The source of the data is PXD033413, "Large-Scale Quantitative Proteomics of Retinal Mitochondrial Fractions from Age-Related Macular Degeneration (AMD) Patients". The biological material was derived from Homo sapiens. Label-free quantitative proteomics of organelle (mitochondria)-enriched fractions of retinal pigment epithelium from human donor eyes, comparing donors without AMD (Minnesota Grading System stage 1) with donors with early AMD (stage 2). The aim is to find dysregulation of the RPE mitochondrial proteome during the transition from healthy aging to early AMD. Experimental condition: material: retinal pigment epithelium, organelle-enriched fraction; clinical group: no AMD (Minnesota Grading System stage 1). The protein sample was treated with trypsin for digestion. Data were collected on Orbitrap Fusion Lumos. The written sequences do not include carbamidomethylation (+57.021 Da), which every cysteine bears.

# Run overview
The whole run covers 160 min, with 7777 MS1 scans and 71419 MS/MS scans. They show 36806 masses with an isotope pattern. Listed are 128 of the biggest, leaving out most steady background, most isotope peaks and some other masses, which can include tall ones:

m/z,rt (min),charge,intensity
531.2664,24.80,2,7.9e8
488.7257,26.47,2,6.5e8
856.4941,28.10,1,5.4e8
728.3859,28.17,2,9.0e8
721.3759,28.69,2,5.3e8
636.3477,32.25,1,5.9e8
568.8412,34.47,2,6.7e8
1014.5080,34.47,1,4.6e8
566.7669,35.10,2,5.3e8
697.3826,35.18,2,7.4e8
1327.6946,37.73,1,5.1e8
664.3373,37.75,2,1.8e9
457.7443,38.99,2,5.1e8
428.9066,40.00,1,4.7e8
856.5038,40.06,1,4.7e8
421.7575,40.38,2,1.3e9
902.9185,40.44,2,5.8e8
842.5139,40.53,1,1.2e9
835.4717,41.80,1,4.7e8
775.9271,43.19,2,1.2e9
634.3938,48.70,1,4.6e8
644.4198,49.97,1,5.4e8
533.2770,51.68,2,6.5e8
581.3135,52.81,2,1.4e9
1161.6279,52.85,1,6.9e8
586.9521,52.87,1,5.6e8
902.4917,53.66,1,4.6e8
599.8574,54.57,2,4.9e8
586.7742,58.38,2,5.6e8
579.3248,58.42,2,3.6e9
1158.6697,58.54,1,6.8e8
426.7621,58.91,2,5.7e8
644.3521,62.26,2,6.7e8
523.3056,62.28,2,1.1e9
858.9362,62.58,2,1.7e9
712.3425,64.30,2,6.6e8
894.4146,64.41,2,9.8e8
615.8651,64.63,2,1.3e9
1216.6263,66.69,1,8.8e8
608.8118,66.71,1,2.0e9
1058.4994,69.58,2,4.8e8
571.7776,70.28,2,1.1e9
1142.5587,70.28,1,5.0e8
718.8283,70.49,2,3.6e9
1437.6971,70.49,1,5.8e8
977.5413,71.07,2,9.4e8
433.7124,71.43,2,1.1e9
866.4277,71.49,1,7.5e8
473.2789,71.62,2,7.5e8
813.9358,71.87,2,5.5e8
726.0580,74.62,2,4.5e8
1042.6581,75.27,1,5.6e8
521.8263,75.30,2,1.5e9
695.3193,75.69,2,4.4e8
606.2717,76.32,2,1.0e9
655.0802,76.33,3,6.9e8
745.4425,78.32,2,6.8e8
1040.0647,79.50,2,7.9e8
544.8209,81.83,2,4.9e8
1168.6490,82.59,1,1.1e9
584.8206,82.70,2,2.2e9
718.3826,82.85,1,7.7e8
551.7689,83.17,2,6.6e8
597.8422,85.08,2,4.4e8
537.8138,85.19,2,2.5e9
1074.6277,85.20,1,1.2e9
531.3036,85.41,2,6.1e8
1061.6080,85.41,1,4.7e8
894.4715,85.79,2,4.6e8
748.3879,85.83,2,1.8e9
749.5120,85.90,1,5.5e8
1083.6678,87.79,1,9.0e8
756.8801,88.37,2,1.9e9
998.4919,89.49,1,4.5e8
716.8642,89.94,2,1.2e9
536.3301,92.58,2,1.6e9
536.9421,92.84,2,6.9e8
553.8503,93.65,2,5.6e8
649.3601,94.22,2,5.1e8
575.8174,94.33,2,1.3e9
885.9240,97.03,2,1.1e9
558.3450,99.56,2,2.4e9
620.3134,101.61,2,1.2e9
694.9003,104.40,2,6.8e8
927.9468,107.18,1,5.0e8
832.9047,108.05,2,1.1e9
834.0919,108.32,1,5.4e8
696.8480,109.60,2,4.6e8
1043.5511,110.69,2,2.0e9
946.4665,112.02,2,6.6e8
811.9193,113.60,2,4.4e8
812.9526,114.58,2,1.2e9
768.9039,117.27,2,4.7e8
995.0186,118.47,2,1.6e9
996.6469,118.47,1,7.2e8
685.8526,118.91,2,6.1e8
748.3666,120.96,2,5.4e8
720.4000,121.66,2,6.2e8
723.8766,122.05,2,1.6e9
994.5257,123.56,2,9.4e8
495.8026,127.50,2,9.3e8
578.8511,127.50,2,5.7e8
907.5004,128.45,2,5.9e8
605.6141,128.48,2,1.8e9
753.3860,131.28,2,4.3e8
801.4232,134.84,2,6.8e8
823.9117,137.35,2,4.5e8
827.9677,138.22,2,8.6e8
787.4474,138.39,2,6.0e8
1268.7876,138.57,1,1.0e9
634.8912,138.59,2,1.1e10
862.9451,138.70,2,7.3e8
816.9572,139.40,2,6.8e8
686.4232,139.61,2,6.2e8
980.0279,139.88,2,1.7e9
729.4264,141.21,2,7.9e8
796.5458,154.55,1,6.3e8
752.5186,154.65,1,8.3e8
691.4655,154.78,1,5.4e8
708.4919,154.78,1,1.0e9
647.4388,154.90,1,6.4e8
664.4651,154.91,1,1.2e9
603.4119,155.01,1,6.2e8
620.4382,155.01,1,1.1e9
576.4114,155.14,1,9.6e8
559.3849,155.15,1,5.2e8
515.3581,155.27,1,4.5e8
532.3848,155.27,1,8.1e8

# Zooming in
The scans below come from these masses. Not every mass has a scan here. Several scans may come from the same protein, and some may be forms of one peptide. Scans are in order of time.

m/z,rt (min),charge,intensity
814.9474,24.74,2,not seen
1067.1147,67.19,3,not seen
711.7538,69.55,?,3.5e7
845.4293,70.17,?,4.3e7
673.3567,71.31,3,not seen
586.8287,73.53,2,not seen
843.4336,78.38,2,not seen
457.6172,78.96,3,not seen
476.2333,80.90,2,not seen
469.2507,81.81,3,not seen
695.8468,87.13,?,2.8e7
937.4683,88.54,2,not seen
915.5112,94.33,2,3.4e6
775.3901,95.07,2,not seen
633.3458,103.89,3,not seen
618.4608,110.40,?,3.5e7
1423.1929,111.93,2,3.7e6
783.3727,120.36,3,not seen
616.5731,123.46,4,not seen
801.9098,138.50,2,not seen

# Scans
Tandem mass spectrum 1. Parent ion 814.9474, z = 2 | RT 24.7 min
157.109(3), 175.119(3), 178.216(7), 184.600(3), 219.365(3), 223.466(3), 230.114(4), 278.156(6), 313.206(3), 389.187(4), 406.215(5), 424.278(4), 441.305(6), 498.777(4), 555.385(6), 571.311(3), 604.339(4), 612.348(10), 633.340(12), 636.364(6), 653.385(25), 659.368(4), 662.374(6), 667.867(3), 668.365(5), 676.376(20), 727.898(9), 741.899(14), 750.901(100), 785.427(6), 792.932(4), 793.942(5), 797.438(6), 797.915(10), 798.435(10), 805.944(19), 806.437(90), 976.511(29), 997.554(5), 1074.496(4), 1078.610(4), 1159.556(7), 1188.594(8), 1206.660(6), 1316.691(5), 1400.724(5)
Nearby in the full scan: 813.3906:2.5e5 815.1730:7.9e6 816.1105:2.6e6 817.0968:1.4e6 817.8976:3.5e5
Peptide call: RRKPDTIEVQQMK (confidence 0.99)
Protein: Ezrin (EZR, P15311) (or a close relative)
Annotation: 806.437: prec-NH3++ | 976.511: y(8) | 653.385: b(5) | 676.376: b(11)++ | 805.944: prec-H2O++ | 741.899: b(12)++ | 633.340: y(5) | 612.348: b(10)++ | 727.898: y(12)-H2O++ | 1188.594: y(10) | 278.156: y(2) | 636.364: b(5)-NH3 | 1206.660: b(10)-NH3 | 441.305: b(3) | 1316.691: y(11) | 406.215: y(3) | 668.365: b(11)-NH3++ M+1 | 1078.610: b(9)-NH3 | 389.187: y(3)-NH3 | 424.278: b(3)-NH3 | 667.867: b(11)-NH3++ | 313.206: b(2)

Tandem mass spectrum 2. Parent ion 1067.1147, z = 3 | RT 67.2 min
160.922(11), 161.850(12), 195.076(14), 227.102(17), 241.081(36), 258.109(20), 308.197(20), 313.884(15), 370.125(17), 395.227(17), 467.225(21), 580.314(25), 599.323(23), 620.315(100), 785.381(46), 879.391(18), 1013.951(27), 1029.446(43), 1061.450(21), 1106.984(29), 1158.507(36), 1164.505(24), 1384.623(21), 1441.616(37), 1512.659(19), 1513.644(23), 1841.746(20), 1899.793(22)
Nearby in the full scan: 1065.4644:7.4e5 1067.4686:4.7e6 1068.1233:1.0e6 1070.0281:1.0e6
Peptide call: no reliable match

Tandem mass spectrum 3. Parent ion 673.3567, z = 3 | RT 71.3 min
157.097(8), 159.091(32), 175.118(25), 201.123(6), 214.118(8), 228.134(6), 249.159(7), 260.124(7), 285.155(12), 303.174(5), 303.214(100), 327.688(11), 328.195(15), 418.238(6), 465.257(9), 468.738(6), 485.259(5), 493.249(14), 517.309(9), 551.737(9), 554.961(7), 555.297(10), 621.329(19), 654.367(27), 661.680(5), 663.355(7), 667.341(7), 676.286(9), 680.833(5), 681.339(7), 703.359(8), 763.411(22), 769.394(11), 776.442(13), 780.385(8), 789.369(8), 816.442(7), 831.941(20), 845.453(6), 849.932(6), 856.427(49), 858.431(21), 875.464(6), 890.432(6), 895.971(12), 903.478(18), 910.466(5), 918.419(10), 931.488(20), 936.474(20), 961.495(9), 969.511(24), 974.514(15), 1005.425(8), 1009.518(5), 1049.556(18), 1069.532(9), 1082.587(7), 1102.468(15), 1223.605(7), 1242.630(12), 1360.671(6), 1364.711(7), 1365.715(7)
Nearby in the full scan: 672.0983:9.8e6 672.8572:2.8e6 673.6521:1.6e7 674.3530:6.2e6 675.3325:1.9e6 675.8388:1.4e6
Peptide call: GVAGAHGLLCLLSDHVDKR (confidence 0.99)
Protein: Glyoxylate reductase/hydroxypyruvate reductase (GRHPR, Q9UBQ7)
Annotation: 303.214: y(2) | 856.427: y(7) | 654.367: y(5) | 175.118: y(1) | 969.511: y(8) | 763.411: y(13)++ | 858.431: b(17)++ | 936.474: b(10) | 831.941: y(14)++ | 931.488: y(17)++ | 621.329: y(17)+++ | 1049.556: b(11) | 493.249: b(6) | 776.442: b(9) | 895.971: y(16)++ | 1242.630: y(10) | 285.155: b(4) | 327.688: y(5)++ | 769.394: y(6) | 517.309: y(4) | 465.257: a(6) | 157.097: b(2) | 1082.587: y(9) | 663.355: b(8) | 468.738: b(10)++ | 201.123: int LS | 228.134: b(3) | 418.238: y(3) | 485.259: y(8)++
Apparently also in the isolation window: SATLASIDAELQK, 2+, precursor 673.86. Ions: 260.124: b(3) | 703.359: y(6) | 816.442: y(7) | 903.478: y(8) | 974.514: y(9)

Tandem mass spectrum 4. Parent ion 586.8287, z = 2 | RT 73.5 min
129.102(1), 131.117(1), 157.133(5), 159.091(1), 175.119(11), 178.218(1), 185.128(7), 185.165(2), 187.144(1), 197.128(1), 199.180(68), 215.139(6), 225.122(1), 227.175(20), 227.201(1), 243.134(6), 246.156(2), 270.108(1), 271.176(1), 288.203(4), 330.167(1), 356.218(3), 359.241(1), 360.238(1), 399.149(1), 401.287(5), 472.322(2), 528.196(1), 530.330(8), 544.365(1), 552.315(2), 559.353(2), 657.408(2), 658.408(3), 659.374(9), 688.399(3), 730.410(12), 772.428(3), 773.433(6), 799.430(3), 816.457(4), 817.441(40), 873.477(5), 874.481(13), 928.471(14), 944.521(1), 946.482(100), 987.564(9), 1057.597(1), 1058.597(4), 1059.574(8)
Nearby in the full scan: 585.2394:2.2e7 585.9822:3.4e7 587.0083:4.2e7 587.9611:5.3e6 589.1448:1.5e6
Peptide call: LIESAEELIR (confidence 0.99)
Protein: DnaJ homolog subfamily C member 3 (DNAJC3, Q13217)
Annotation: 946.482: y(8) | 199.180: a(2) | 817.441: y(7) | 227.175: b(2) | 928.471: y(8)-H2O | 730.410: y(6) | 175.119: y(1) | 659.374: y(5) | 530.330: y(4) | 1059.574: y(9) | 215.139: int IE-CO | 243.134: int IE | 401.287: y(3) | 288.203: y(2) | 799.430: y(7)-H2O | 356.218: b(3) | 271.176: y(2)-NH3 | 225.122: int IE-H2O | 330.167: int IES

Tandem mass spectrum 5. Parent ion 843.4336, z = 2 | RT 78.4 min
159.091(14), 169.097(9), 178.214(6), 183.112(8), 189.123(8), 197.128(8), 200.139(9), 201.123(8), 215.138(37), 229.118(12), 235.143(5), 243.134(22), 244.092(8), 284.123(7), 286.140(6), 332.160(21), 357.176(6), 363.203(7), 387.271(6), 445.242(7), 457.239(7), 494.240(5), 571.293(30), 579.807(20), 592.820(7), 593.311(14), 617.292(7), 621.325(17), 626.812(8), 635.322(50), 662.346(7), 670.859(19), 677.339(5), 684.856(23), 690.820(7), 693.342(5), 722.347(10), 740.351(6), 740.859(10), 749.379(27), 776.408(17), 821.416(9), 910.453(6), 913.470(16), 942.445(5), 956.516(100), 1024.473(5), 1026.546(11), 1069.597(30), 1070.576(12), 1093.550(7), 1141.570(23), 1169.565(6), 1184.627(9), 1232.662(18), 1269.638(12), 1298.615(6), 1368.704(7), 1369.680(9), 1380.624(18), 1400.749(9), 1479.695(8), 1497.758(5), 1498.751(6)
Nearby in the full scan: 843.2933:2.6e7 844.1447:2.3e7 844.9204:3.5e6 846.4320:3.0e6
Peptide call: KAYWQVHLDQVEVA (confidence 0.99)
Protein: Cathepsin D (CTSD, P07339)
Annotation: 635.322: b(10)++ | 571.293: b(9)++ | 749.379: b(12)++ | 1141.570: b(9) | 684.856: b(11)++ | 776.408: b(6) | 913.470: b(7) | 159.091: immonium W | 1269.638: b(10) | 1026.546: b(8) | 740.859: b(12)-NH3++ | 200.139: b(2) | 189.123: y(2) | 626.812: b(10)-NH3++ | 183.112: b(2)-NH3 | 457.239: b(7)++ | 662.346: y(11)++ | 1368.704: b(11) | 363.203: b(3) | 910.453: y(8) | 1498.751: b(12) M+1 | 357.176: int LDQ | 1497.758: b(12) | 677.339: b(5)

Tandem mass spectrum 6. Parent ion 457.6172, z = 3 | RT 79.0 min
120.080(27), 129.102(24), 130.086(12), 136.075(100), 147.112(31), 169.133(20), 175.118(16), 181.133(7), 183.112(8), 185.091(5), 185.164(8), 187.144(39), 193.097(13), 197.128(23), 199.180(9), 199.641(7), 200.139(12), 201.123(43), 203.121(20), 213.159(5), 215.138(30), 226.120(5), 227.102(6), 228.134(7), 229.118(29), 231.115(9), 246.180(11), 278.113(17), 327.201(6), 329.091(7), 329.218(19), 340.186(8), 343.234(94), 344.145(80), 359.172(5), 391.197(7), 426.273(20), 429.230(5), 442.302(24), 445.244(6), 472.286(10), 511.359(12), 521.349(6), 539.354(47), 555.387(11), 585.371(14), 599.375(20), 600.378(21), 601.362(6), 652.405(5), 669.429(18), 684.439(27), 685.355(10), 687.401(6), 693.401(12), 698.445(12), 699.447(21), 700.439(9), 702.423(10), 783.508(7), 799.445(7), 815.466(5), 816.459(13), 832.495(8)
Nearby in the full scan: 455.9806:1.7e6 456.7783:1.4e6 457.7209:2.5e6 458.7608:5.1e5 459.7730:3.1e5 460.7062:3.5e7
Peptide call: LPPSNPLPLVPVK (confidence 0.90)
Protein: PR domain zinc finger protein 1 (PRDM1, O75626)
Annotation: 343.234: y(3) | 147.112: y(1) | 129.102: y(1)-H2O | 442.302: y(4) | 816.459: b(8) | 130.086: y(1)-NH3 | 555.387: y(5) | 246.180: y(2)
Apparently also in the isolation window: MVVLSLPR, 2+, precursor 457.78. Ions: 175.118: y(1) | 231.115: b(2) | 472.286: y(4) | 585.371: y(5) | 684.439: y(6) | 783.508: y(7)

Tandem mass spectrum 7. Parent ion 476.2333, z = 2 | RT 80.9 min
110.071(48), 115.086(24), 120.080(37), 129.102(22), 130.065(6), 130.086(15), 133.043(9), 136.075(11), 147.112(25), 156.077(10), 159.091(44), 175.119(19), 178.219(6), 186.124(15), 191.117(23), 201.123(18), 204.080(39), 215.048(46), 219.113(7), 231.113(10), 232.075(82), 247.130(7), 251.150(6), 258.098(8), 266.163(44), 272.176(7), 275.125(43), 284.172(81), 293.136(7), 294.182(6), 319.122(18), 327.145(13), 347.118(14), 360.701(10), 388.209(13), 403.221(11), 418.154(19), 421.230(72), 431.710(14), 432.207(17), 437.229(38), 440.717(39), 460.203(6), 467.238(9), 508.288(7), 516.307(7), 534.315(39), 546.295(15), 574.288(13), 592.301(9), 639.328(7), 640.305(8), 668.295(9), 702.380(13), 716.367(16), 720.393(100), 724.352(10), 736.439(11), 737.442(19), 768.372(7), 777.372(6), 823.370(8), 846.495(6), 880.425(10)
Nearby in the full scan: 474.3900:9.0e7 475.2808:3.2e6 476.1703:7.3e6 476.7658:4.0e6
Peptide call: ACWIHHK (confidence 0.99)
Protein: Cathepsin D (CTSD, P07339)
Annotation: 720.393: y(5) | 232.075: b(2) | 284.172: y(2) | 421.230: y(3) | 110.071: immonium H | 159.091: immonium W | 266.163: y(2)-H2O | 275.125: int HH | 534.315: y(4) | 204.080: a(2) | 440.717: y(6)++ | 437.229: int WIH | 147.112: y(1) | 129.102: y(1)-H2O | 418.154: b(3) | 319.122: int CW-CO | 432.207: y(6)-NH3++ | 130.086: y(1)-NH3 | 347.118: int CW | 574.288: int WIHH | 388.209: int IHH | 403.221: y(3)-H2O | 360.701: y(5)++ | 880.425: y(6) | 668.295: b(5) | 133.043: immonium C(cam) | 640.305: a(5) | 247.130: int HH-CO | 516.307: y(4)-H2O | 251.150: int IH | 460.203: int CWI

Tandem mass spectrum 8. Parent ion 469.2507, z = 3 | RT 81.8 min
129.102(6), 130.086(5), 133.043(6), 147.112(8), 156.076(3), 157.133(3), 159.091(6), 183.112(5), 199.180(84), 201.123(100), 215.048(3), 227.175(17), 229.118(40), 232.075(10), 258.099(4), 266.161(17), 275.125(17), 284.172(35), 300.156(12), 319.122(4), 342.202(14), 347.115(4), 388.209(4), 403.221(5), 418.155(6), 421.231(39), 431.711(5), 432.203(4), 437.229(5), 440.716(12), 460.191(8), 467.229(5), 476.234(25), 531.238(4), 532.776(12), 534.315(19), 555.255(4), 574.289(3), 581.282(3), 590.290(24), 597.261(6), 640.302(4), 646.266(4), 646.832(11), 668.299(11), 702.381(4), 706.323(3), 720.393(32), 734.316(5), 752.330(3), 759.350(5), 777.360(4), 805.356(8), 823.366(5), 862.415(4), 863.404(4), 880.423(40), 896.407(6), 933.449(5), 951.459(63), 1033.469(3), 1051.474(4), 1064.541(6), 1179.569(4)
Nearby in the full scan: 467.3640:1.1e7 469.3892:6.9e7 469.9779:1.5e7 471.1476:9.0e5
Against scan 7, the neutral mass is about 454.28 Da heavier. Recurring here: that scan's y(1), y(2), y(3), y(4), y(5), y(6) and y(6)++.
Peptide call: LLDIACWIHHK (confidence 0.99)
Protein: Cathepsin D (CTSD, P07339)
Annotation: 201.123: int LD-CO | 199.180: a(2) | 951.459: y(7) | 880.423: y(6) | 229.118: int LD | 421.231: y(3) | 284.172: y(2) | 720.393: y(5) | 476.234: y(7)++ | 590.290: y(9)++ | 534.315: y(4) | 266.161: y(2)-H2O | 227.175: b(2) | 275.125: int HH | 342.202: b(3) | 300.156: int DIA | 532.776: y(8)++ | 440.716: y(6)++ | 646.832: y(10)++ | 232.075: int AC | 147.112: y(1) | 597.261: int CWIH | 418.155: int ACW | 159.091: immonium W | 1064.541: y(8) | 129.102: y(1)-H2O | 133.043: immonium C(cam) | 403.221: y(3)-H2O | 437.229: int WIH | 130.086: y(1)-NH3 | 1179.569: y(9) | 347.115: int CW | 432.203: y(6)-NH3++ | 863.404: y(6)-NH3 | 388.209: int IHH | 319.122: int CW-CO | 531.238: int IACW | 574.289: int WIHH | 581.282: y(9)-H2O++

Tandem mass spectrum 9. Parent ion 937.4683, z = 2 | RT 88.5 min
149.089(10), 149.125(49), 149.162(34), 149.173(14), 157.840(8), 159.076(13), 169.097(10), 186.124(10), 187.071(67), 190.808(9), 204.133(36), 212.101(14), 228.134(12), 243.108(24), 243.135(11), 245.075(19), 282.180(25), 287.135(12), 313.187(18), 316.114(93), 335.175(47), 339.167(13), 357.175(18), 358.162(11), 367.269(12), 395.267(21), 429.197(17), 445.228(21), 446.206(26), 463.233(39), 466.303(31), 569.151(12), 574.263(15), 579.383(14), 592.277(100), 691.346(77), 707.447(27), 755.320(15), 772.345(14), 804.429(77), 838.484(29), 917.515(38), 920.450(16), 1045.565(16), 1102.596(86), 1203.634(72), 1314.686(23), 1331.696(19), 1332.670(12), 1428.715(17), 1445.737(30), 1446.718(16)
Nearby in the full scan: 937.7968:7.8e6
Peptide call: ADELNQTGQILVEQMGK (confidence 0.99)
Protein: Utrophin (UTRN, P46939)
Annotation: 592.277: y(5) | 316.114: b(3) | 1102.596: y(10) | 691.346: y(6) | 804.429: y(7) | 1203.634: y(11) | 187.071: b(2) | 335.175: y(3) | 463.233: y(4) | 917.515: y(8) | 204.133: y(2) | 1445.737: y(13) | 446.206: y(4)-NH3 | 243.108: int NQ | 1314.686: y(12)-NH3 | 245.075: int DE | 1331.696: y(12) | 357.175: int ELN | 429.197: b(4) | 1428.715: y(13)-NH3 | 1045.565: y(9) | 574.263: y(5)-H2O | 755.320: b(7)-NH3 | 772.345: b(7) | 339.167: int ELN-H2O | 159.076: a(2) | 287.135: int QTG | 228.134: int LN | 358.162: int DEL | 243.135: int EL | 186.124: y(2)-H2O

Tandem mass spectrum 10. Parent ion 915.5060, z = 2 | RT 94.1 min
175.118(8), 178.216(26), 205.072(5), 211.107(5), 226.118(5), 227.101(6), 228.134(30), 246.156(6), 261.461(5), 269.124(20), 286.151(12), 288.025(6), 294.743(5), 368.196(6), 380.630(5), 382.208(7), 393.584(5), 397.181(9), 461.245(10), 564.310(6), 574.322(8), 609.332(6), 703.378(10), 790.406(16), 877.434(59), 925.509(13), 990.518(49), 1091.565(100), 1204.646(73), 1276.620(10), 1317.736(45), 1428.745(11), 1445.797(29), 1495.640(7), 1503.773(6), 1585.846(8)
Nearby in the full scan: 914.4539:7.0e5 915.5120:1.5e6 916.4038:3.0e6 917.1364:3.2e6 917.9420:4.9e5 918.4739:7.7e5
Peptide call: VQ[+0.9840]RQLLTLSSELSQAR (confidence 0.50); alternatively VQRQ[+0.9840]LLTLSSELSQAR (confidence 0.40)
Protein: Ezrin (EZR, P15311)
Annotation (first sequence): 1091.565: y(10) | 1204.646: y(11) | 877.434: y(8) | 990.518: y(9) | 1317.736: y(12) | 1445.797: y(13) | 790.406: y(7) | 286.151: int Q[+0.9840]R | 1428.745: y(13)-NH3 | 461.245: y(4) | 703.378: y(6) | 175.118: y(1) | 574.322: y(5) | 368.196: b(3)-NH3 | 609.332: b(5)-NH3 | 246.156: y(2) | 211.107: b(2)-H2O

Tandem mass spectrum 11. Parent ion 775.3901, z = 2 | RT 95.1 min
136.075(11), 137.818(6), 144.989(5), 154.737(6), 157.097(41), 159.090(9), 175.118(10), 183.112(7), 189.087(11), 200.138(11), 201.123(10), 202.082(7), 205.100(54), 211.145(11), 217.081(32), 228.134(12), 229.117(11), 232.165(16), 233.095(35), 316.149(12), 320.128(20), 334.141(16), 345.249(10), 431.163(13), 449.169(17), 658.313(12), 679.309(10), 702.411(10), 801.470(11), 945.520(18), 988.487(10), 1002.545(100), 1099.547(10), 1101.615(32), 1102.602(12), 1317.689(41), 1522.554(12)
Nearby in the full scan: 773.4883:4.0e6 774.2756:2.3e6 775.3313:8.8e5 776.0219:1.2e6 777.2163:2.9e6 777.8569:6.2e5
Peptide call: no reliable match

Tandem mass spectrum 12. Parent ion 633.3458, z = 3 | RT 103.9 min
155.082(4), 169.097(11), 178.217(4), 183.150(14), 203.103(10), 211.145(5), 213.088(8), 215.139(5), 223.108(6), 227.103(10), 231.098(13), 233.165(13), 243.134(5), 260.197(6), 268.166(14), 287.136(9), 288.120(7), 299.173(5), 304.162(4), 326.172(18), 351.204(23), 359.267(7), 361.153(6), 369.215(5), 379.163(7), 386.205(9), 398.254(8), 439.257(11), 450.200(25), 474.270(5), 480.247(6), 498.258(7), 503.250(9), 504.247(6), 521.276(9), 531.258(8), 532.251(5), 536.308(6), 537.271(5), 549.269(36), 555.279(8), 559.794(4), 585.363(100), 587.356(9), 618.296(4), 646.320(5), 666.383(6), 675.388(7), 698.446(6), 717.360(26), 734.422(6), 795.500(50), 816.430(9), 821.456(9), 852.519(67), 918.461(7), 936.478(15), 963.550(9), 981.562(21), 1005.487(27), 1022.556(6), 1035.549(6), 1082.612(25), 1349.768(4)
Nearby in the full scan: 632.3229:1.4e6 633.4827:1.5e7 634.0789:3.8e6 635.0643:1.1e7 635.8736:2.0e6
Peptide call: YSQAVPAVTEGPIPEVLK (confidence 0.99)
Protein: Cathepsin D (CTSD, P07339)
Annotation: 585.363: y(5) | 852.519: y(8) | 795.500: y(7) | 549.269: b(5) | 717.360: b(7) | 450.200: b(4) | 1082.612: y(10) | 981.562: y(9) | 326.172: int PEV | 268.166: int AVP | 183.150: int PI-CO | 231.098: int TE | 169.097: int PA | 439.257: int IPEV | 203.103: int TE-CO | 227.103: int PE | 521.276: a(5) | 287.136: int SQA | 963.550: y(9)-H2O | 386.205: int SQAV | 816.430: b(8) | 555.279: int PAVTEG | 213.088: int TE-H2O | 531.258: b(5)-H2O | 398.254: y(7)++ | 379.163: b(3) | 675.388: y(13)++ | 288.120: int TEG | 359.267: y(3) | 498.258: int PAVTE | 223.108: a(2) | 698.446: y(6) | 260.197: y(2) | 666.383: y(13)-H2O++ | 361.153: b(3)-H2O | 536.308: int PIPEV | 646.320: b(6) | 369.215: int PAVT | 299.173: int QAV | 211.145: int PI | 1349.768: y(13) | 155.082: int GP

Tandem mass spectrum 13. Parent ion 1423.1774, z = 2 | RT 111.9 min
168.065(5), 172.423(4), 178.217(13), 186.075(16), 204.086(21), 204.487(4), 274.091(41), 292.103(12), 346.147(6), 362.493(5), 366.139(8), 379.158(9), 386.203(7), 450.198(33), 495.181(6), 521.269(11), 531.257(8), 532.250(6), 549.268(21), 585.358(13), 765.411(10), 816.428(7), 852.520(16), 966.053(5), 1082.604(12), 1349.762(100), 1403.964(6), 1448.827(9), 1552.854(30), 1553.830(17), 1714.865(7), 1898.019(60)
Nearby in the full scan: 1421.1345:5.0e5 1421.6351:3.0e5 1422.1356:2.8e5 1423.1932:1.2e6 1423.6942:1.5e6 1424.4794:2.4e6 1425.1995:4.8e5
Peptide call: no peptide assigned

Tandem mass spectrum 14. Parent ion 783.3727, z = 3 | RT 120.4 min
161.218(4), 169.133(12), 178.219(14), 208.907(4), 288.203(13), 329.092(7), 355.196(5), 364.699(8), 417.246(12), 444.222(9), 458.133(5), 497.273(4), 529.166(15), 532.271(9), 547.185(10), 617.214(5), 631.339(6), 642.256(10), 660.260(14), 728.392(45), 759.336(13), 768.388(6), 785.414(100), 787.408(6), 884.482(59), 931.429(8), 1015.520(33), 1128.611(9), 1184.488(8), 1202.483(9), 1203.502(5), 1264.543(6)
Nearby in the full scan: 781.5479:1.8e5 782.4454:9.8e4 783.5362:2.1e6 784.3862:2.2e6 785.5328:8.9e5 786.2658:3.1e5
Peptide call: EGCEAIVDTGTSLMVGPVDEVR[+14.0157] (confidence 0.75); alternatively EGCEAIVDTGTSLMVGPVDE[+14.0157]VR (confidence 0.15)
The doubt is over which residue is modified.
Protein: Cathepsin D (CTSD, P07339)
Annotation (first sequence): 785.414: y(7) | 884.482: y(8) | 728.392: y(6) | 1015.520: y(9) | 529.166: b(5)-H2O | 660.260: b(6) | 759.336: b(7) | 288.203: y(2) | 417.246: y(3) | 642.256: b(6)-H2O | 547.185: b(5) | 1128.611: y(10) | 532.271: y(4) | 1202.483: b(12)-H2O | 364.699: y(6)++ | 329.092: b(3)-H2O | 631.339: y(5) | 768.388: y(7)-NH3 | 458.133: b(4)-H2O

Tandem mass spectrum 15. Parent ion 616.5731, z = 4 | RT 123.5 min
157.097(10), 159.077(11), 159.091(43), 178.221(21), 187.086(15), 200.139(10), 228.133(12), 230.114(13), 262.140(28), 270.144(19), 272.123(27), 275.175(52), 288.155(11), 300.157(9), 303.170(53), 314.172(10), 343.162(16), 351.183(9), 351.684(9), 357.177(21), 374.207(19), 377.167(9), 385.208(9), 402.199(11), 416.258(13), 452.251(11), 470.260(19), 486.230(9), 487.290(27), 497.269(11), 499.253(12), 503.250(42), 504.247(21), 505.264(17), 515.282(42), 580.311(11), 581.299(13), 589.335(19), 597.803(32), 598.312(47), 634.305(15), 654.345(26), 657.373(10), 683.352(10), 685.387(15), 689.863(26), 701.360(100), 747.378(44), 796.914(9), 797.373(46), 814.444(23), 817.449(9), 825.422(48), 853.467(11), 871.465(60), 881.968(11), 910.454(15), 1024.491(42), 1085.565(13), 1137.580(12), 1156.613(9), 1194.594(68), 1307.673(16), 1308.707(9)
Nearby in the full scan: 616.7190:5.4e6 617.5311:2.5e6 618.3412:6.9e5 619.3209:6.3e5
Peptide call: KGTDLWLGVDALGLNIYEKDDK (confidence 0.99)
Protein: Ezrin (EZR, P15311)
Annotation: 701.360: b(6) | 1194.594: y(10) | 871.465: b(8) | 825.422: y(15)++ | 797.373: y(6) | 747.378: y(13)++ | 159.091: immonium W | 515.282: b(5) | 1024.491: y(8) | 597.803: y(10)++ | 262.140: y(2) | 272.123: int GVD | 487.290: a(5) | 689.863: y(12)++ | 654.345: y(11)++ | 814.444: b(7) | 357.177: int DALG | 270.144: b(3)-NH3 | 505.264: y(4) | 343.162: int GVDA | 1307.673: y(11) | 910.454: y(7) | 634.305: y(5) | 1085.565: b(10) | 1137.580: y(9) | 228.133: int LN | 159.077: int GT | 853.467: b(8)-H2O | 881.968: y(16)++ | 402.199: b(4) | 497.269: b(5)-H2O | 683.352: b(6)-H2O | 200.139: int LN-CO | 157.097: int GV | 385.208: int LGVD | 1156.613: b(11) | 377.167: y(3) | 300.157: int DAL | 351.183: b(6)++ | 796.914: y(14)++ | 1308.707: b(13)-H2O

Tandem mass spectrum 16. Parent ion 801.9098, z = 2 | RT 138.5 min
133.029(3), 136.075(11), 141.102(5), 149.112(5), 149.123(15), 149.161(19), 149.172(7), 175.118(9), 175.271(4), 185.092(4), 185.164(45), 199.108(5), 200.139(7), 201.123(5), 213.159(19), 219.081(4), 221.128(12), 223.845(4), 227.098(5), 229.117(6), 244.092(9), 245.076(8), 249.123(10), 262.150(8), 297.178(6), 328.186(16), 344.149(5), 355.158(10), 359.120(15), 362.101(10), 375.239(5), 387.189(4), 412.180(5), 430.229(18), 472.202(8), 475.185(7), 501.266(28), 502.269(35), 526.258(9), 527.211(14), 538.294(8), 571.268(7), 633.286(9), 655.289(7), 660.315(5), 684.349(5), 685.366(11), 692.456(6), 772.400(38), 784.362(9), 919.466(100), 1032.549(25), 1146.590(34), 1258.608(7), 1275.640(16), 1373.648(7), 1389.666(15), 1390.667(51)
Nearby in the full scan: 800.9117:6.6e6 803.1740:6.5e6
Peptide call: LVDQ[+0.9840]NIFSFYLSR (confidence 0.90); alternatively LVDQN[+0.9840]IFSFYLSR (confidence 0.05)
The doubt is over which residue is modified.
Protein: Cathepsin D (CTSD, P07339)
Annotation (first sequence): 919.466: y(7) | 1390.667: y(11) | 185.164: a(2) | 772.400: y(6) | 1146.590: y(9) | 1032.549: y(8) | 213.159: b(2) | 328.186: b(3) | 1275.640: y(10) | 359.120: int DQ[+0.9840]N | 685.366: y(5) | 136.075: immonium Y | 175.118: y(1) | 244.092: int Q[+0.9840]N | 245.076: int DQ[+0.9840] | 538.294: y(4) | 472.202: int DQ[+0.9840]NI | 262.150: y(2) | 1258.608: y(10)-NH3 | 1373.648: y(11)-NH3 | 571.268: b(5) | 375.239: y(3) | 201.123: int LS | 684.349: b(6)

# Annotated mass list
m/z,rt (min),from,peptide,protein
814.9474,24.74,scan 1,RRKPDTIEVQQMK,EZR (or a close relative)
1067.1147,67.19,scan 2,unlabelled,-
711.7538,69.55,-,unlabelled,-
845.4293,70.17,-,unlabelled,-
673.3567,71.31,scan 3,GVAGAHGLLCLLSDHVDKR,GRHPR
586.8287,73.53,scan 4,LIESAEELIR,DNAJC3
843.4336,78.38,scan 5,KAYWQVHLDQVEVA,CTSD
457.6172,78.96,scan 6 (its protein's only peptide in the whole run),LPPSNPLPLVPVK,PRDM1 (rests on one peptide)
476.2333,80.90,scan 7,ACWIHHK,CTSD
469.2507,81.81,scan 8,LLDIACWIHHK,CTSD
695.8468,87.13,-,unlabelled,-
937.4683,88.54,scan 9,ADELNQTGQILVEQMGK,UTRN
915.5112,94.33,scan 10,VQ[+0.9840]RQLLTLSSELSQAR (uncertain),EZR
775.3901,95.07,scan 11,unlabelled,-
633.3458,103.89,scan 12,YSQAVPAVTEGPIPEVLK,CTSD
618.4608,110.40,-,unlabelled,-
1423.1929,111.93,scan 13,unlabelled,-
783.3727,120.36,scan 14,EGCEAIVDTGTSLMVGPVDEVR[+14.0157] (site uncertain),CTSD
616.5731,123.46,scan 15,KGTDLWLGVDALGLNIYEKDDK,EZR
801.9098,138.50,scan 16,LVDQ[+0.9840]NIFSFYLSR (site uncertain),CTSD

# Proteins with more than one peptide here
- Scans 1, 10 and 15: 3 peptides of Ezrin (EZR, P15311). These scans cover residues 212-233, 294-306 and 527-542 of its 586 residues. 1 of the peptides could also come from a close relative.
- Scans 5, 7, 8, 12, 14 and 16: 6 peptides of Cathepsin D (CTSD, P07339). These scans cover residues 55-72, 112-122, 223-235, 267-280 and 288-309 of its 412 residues.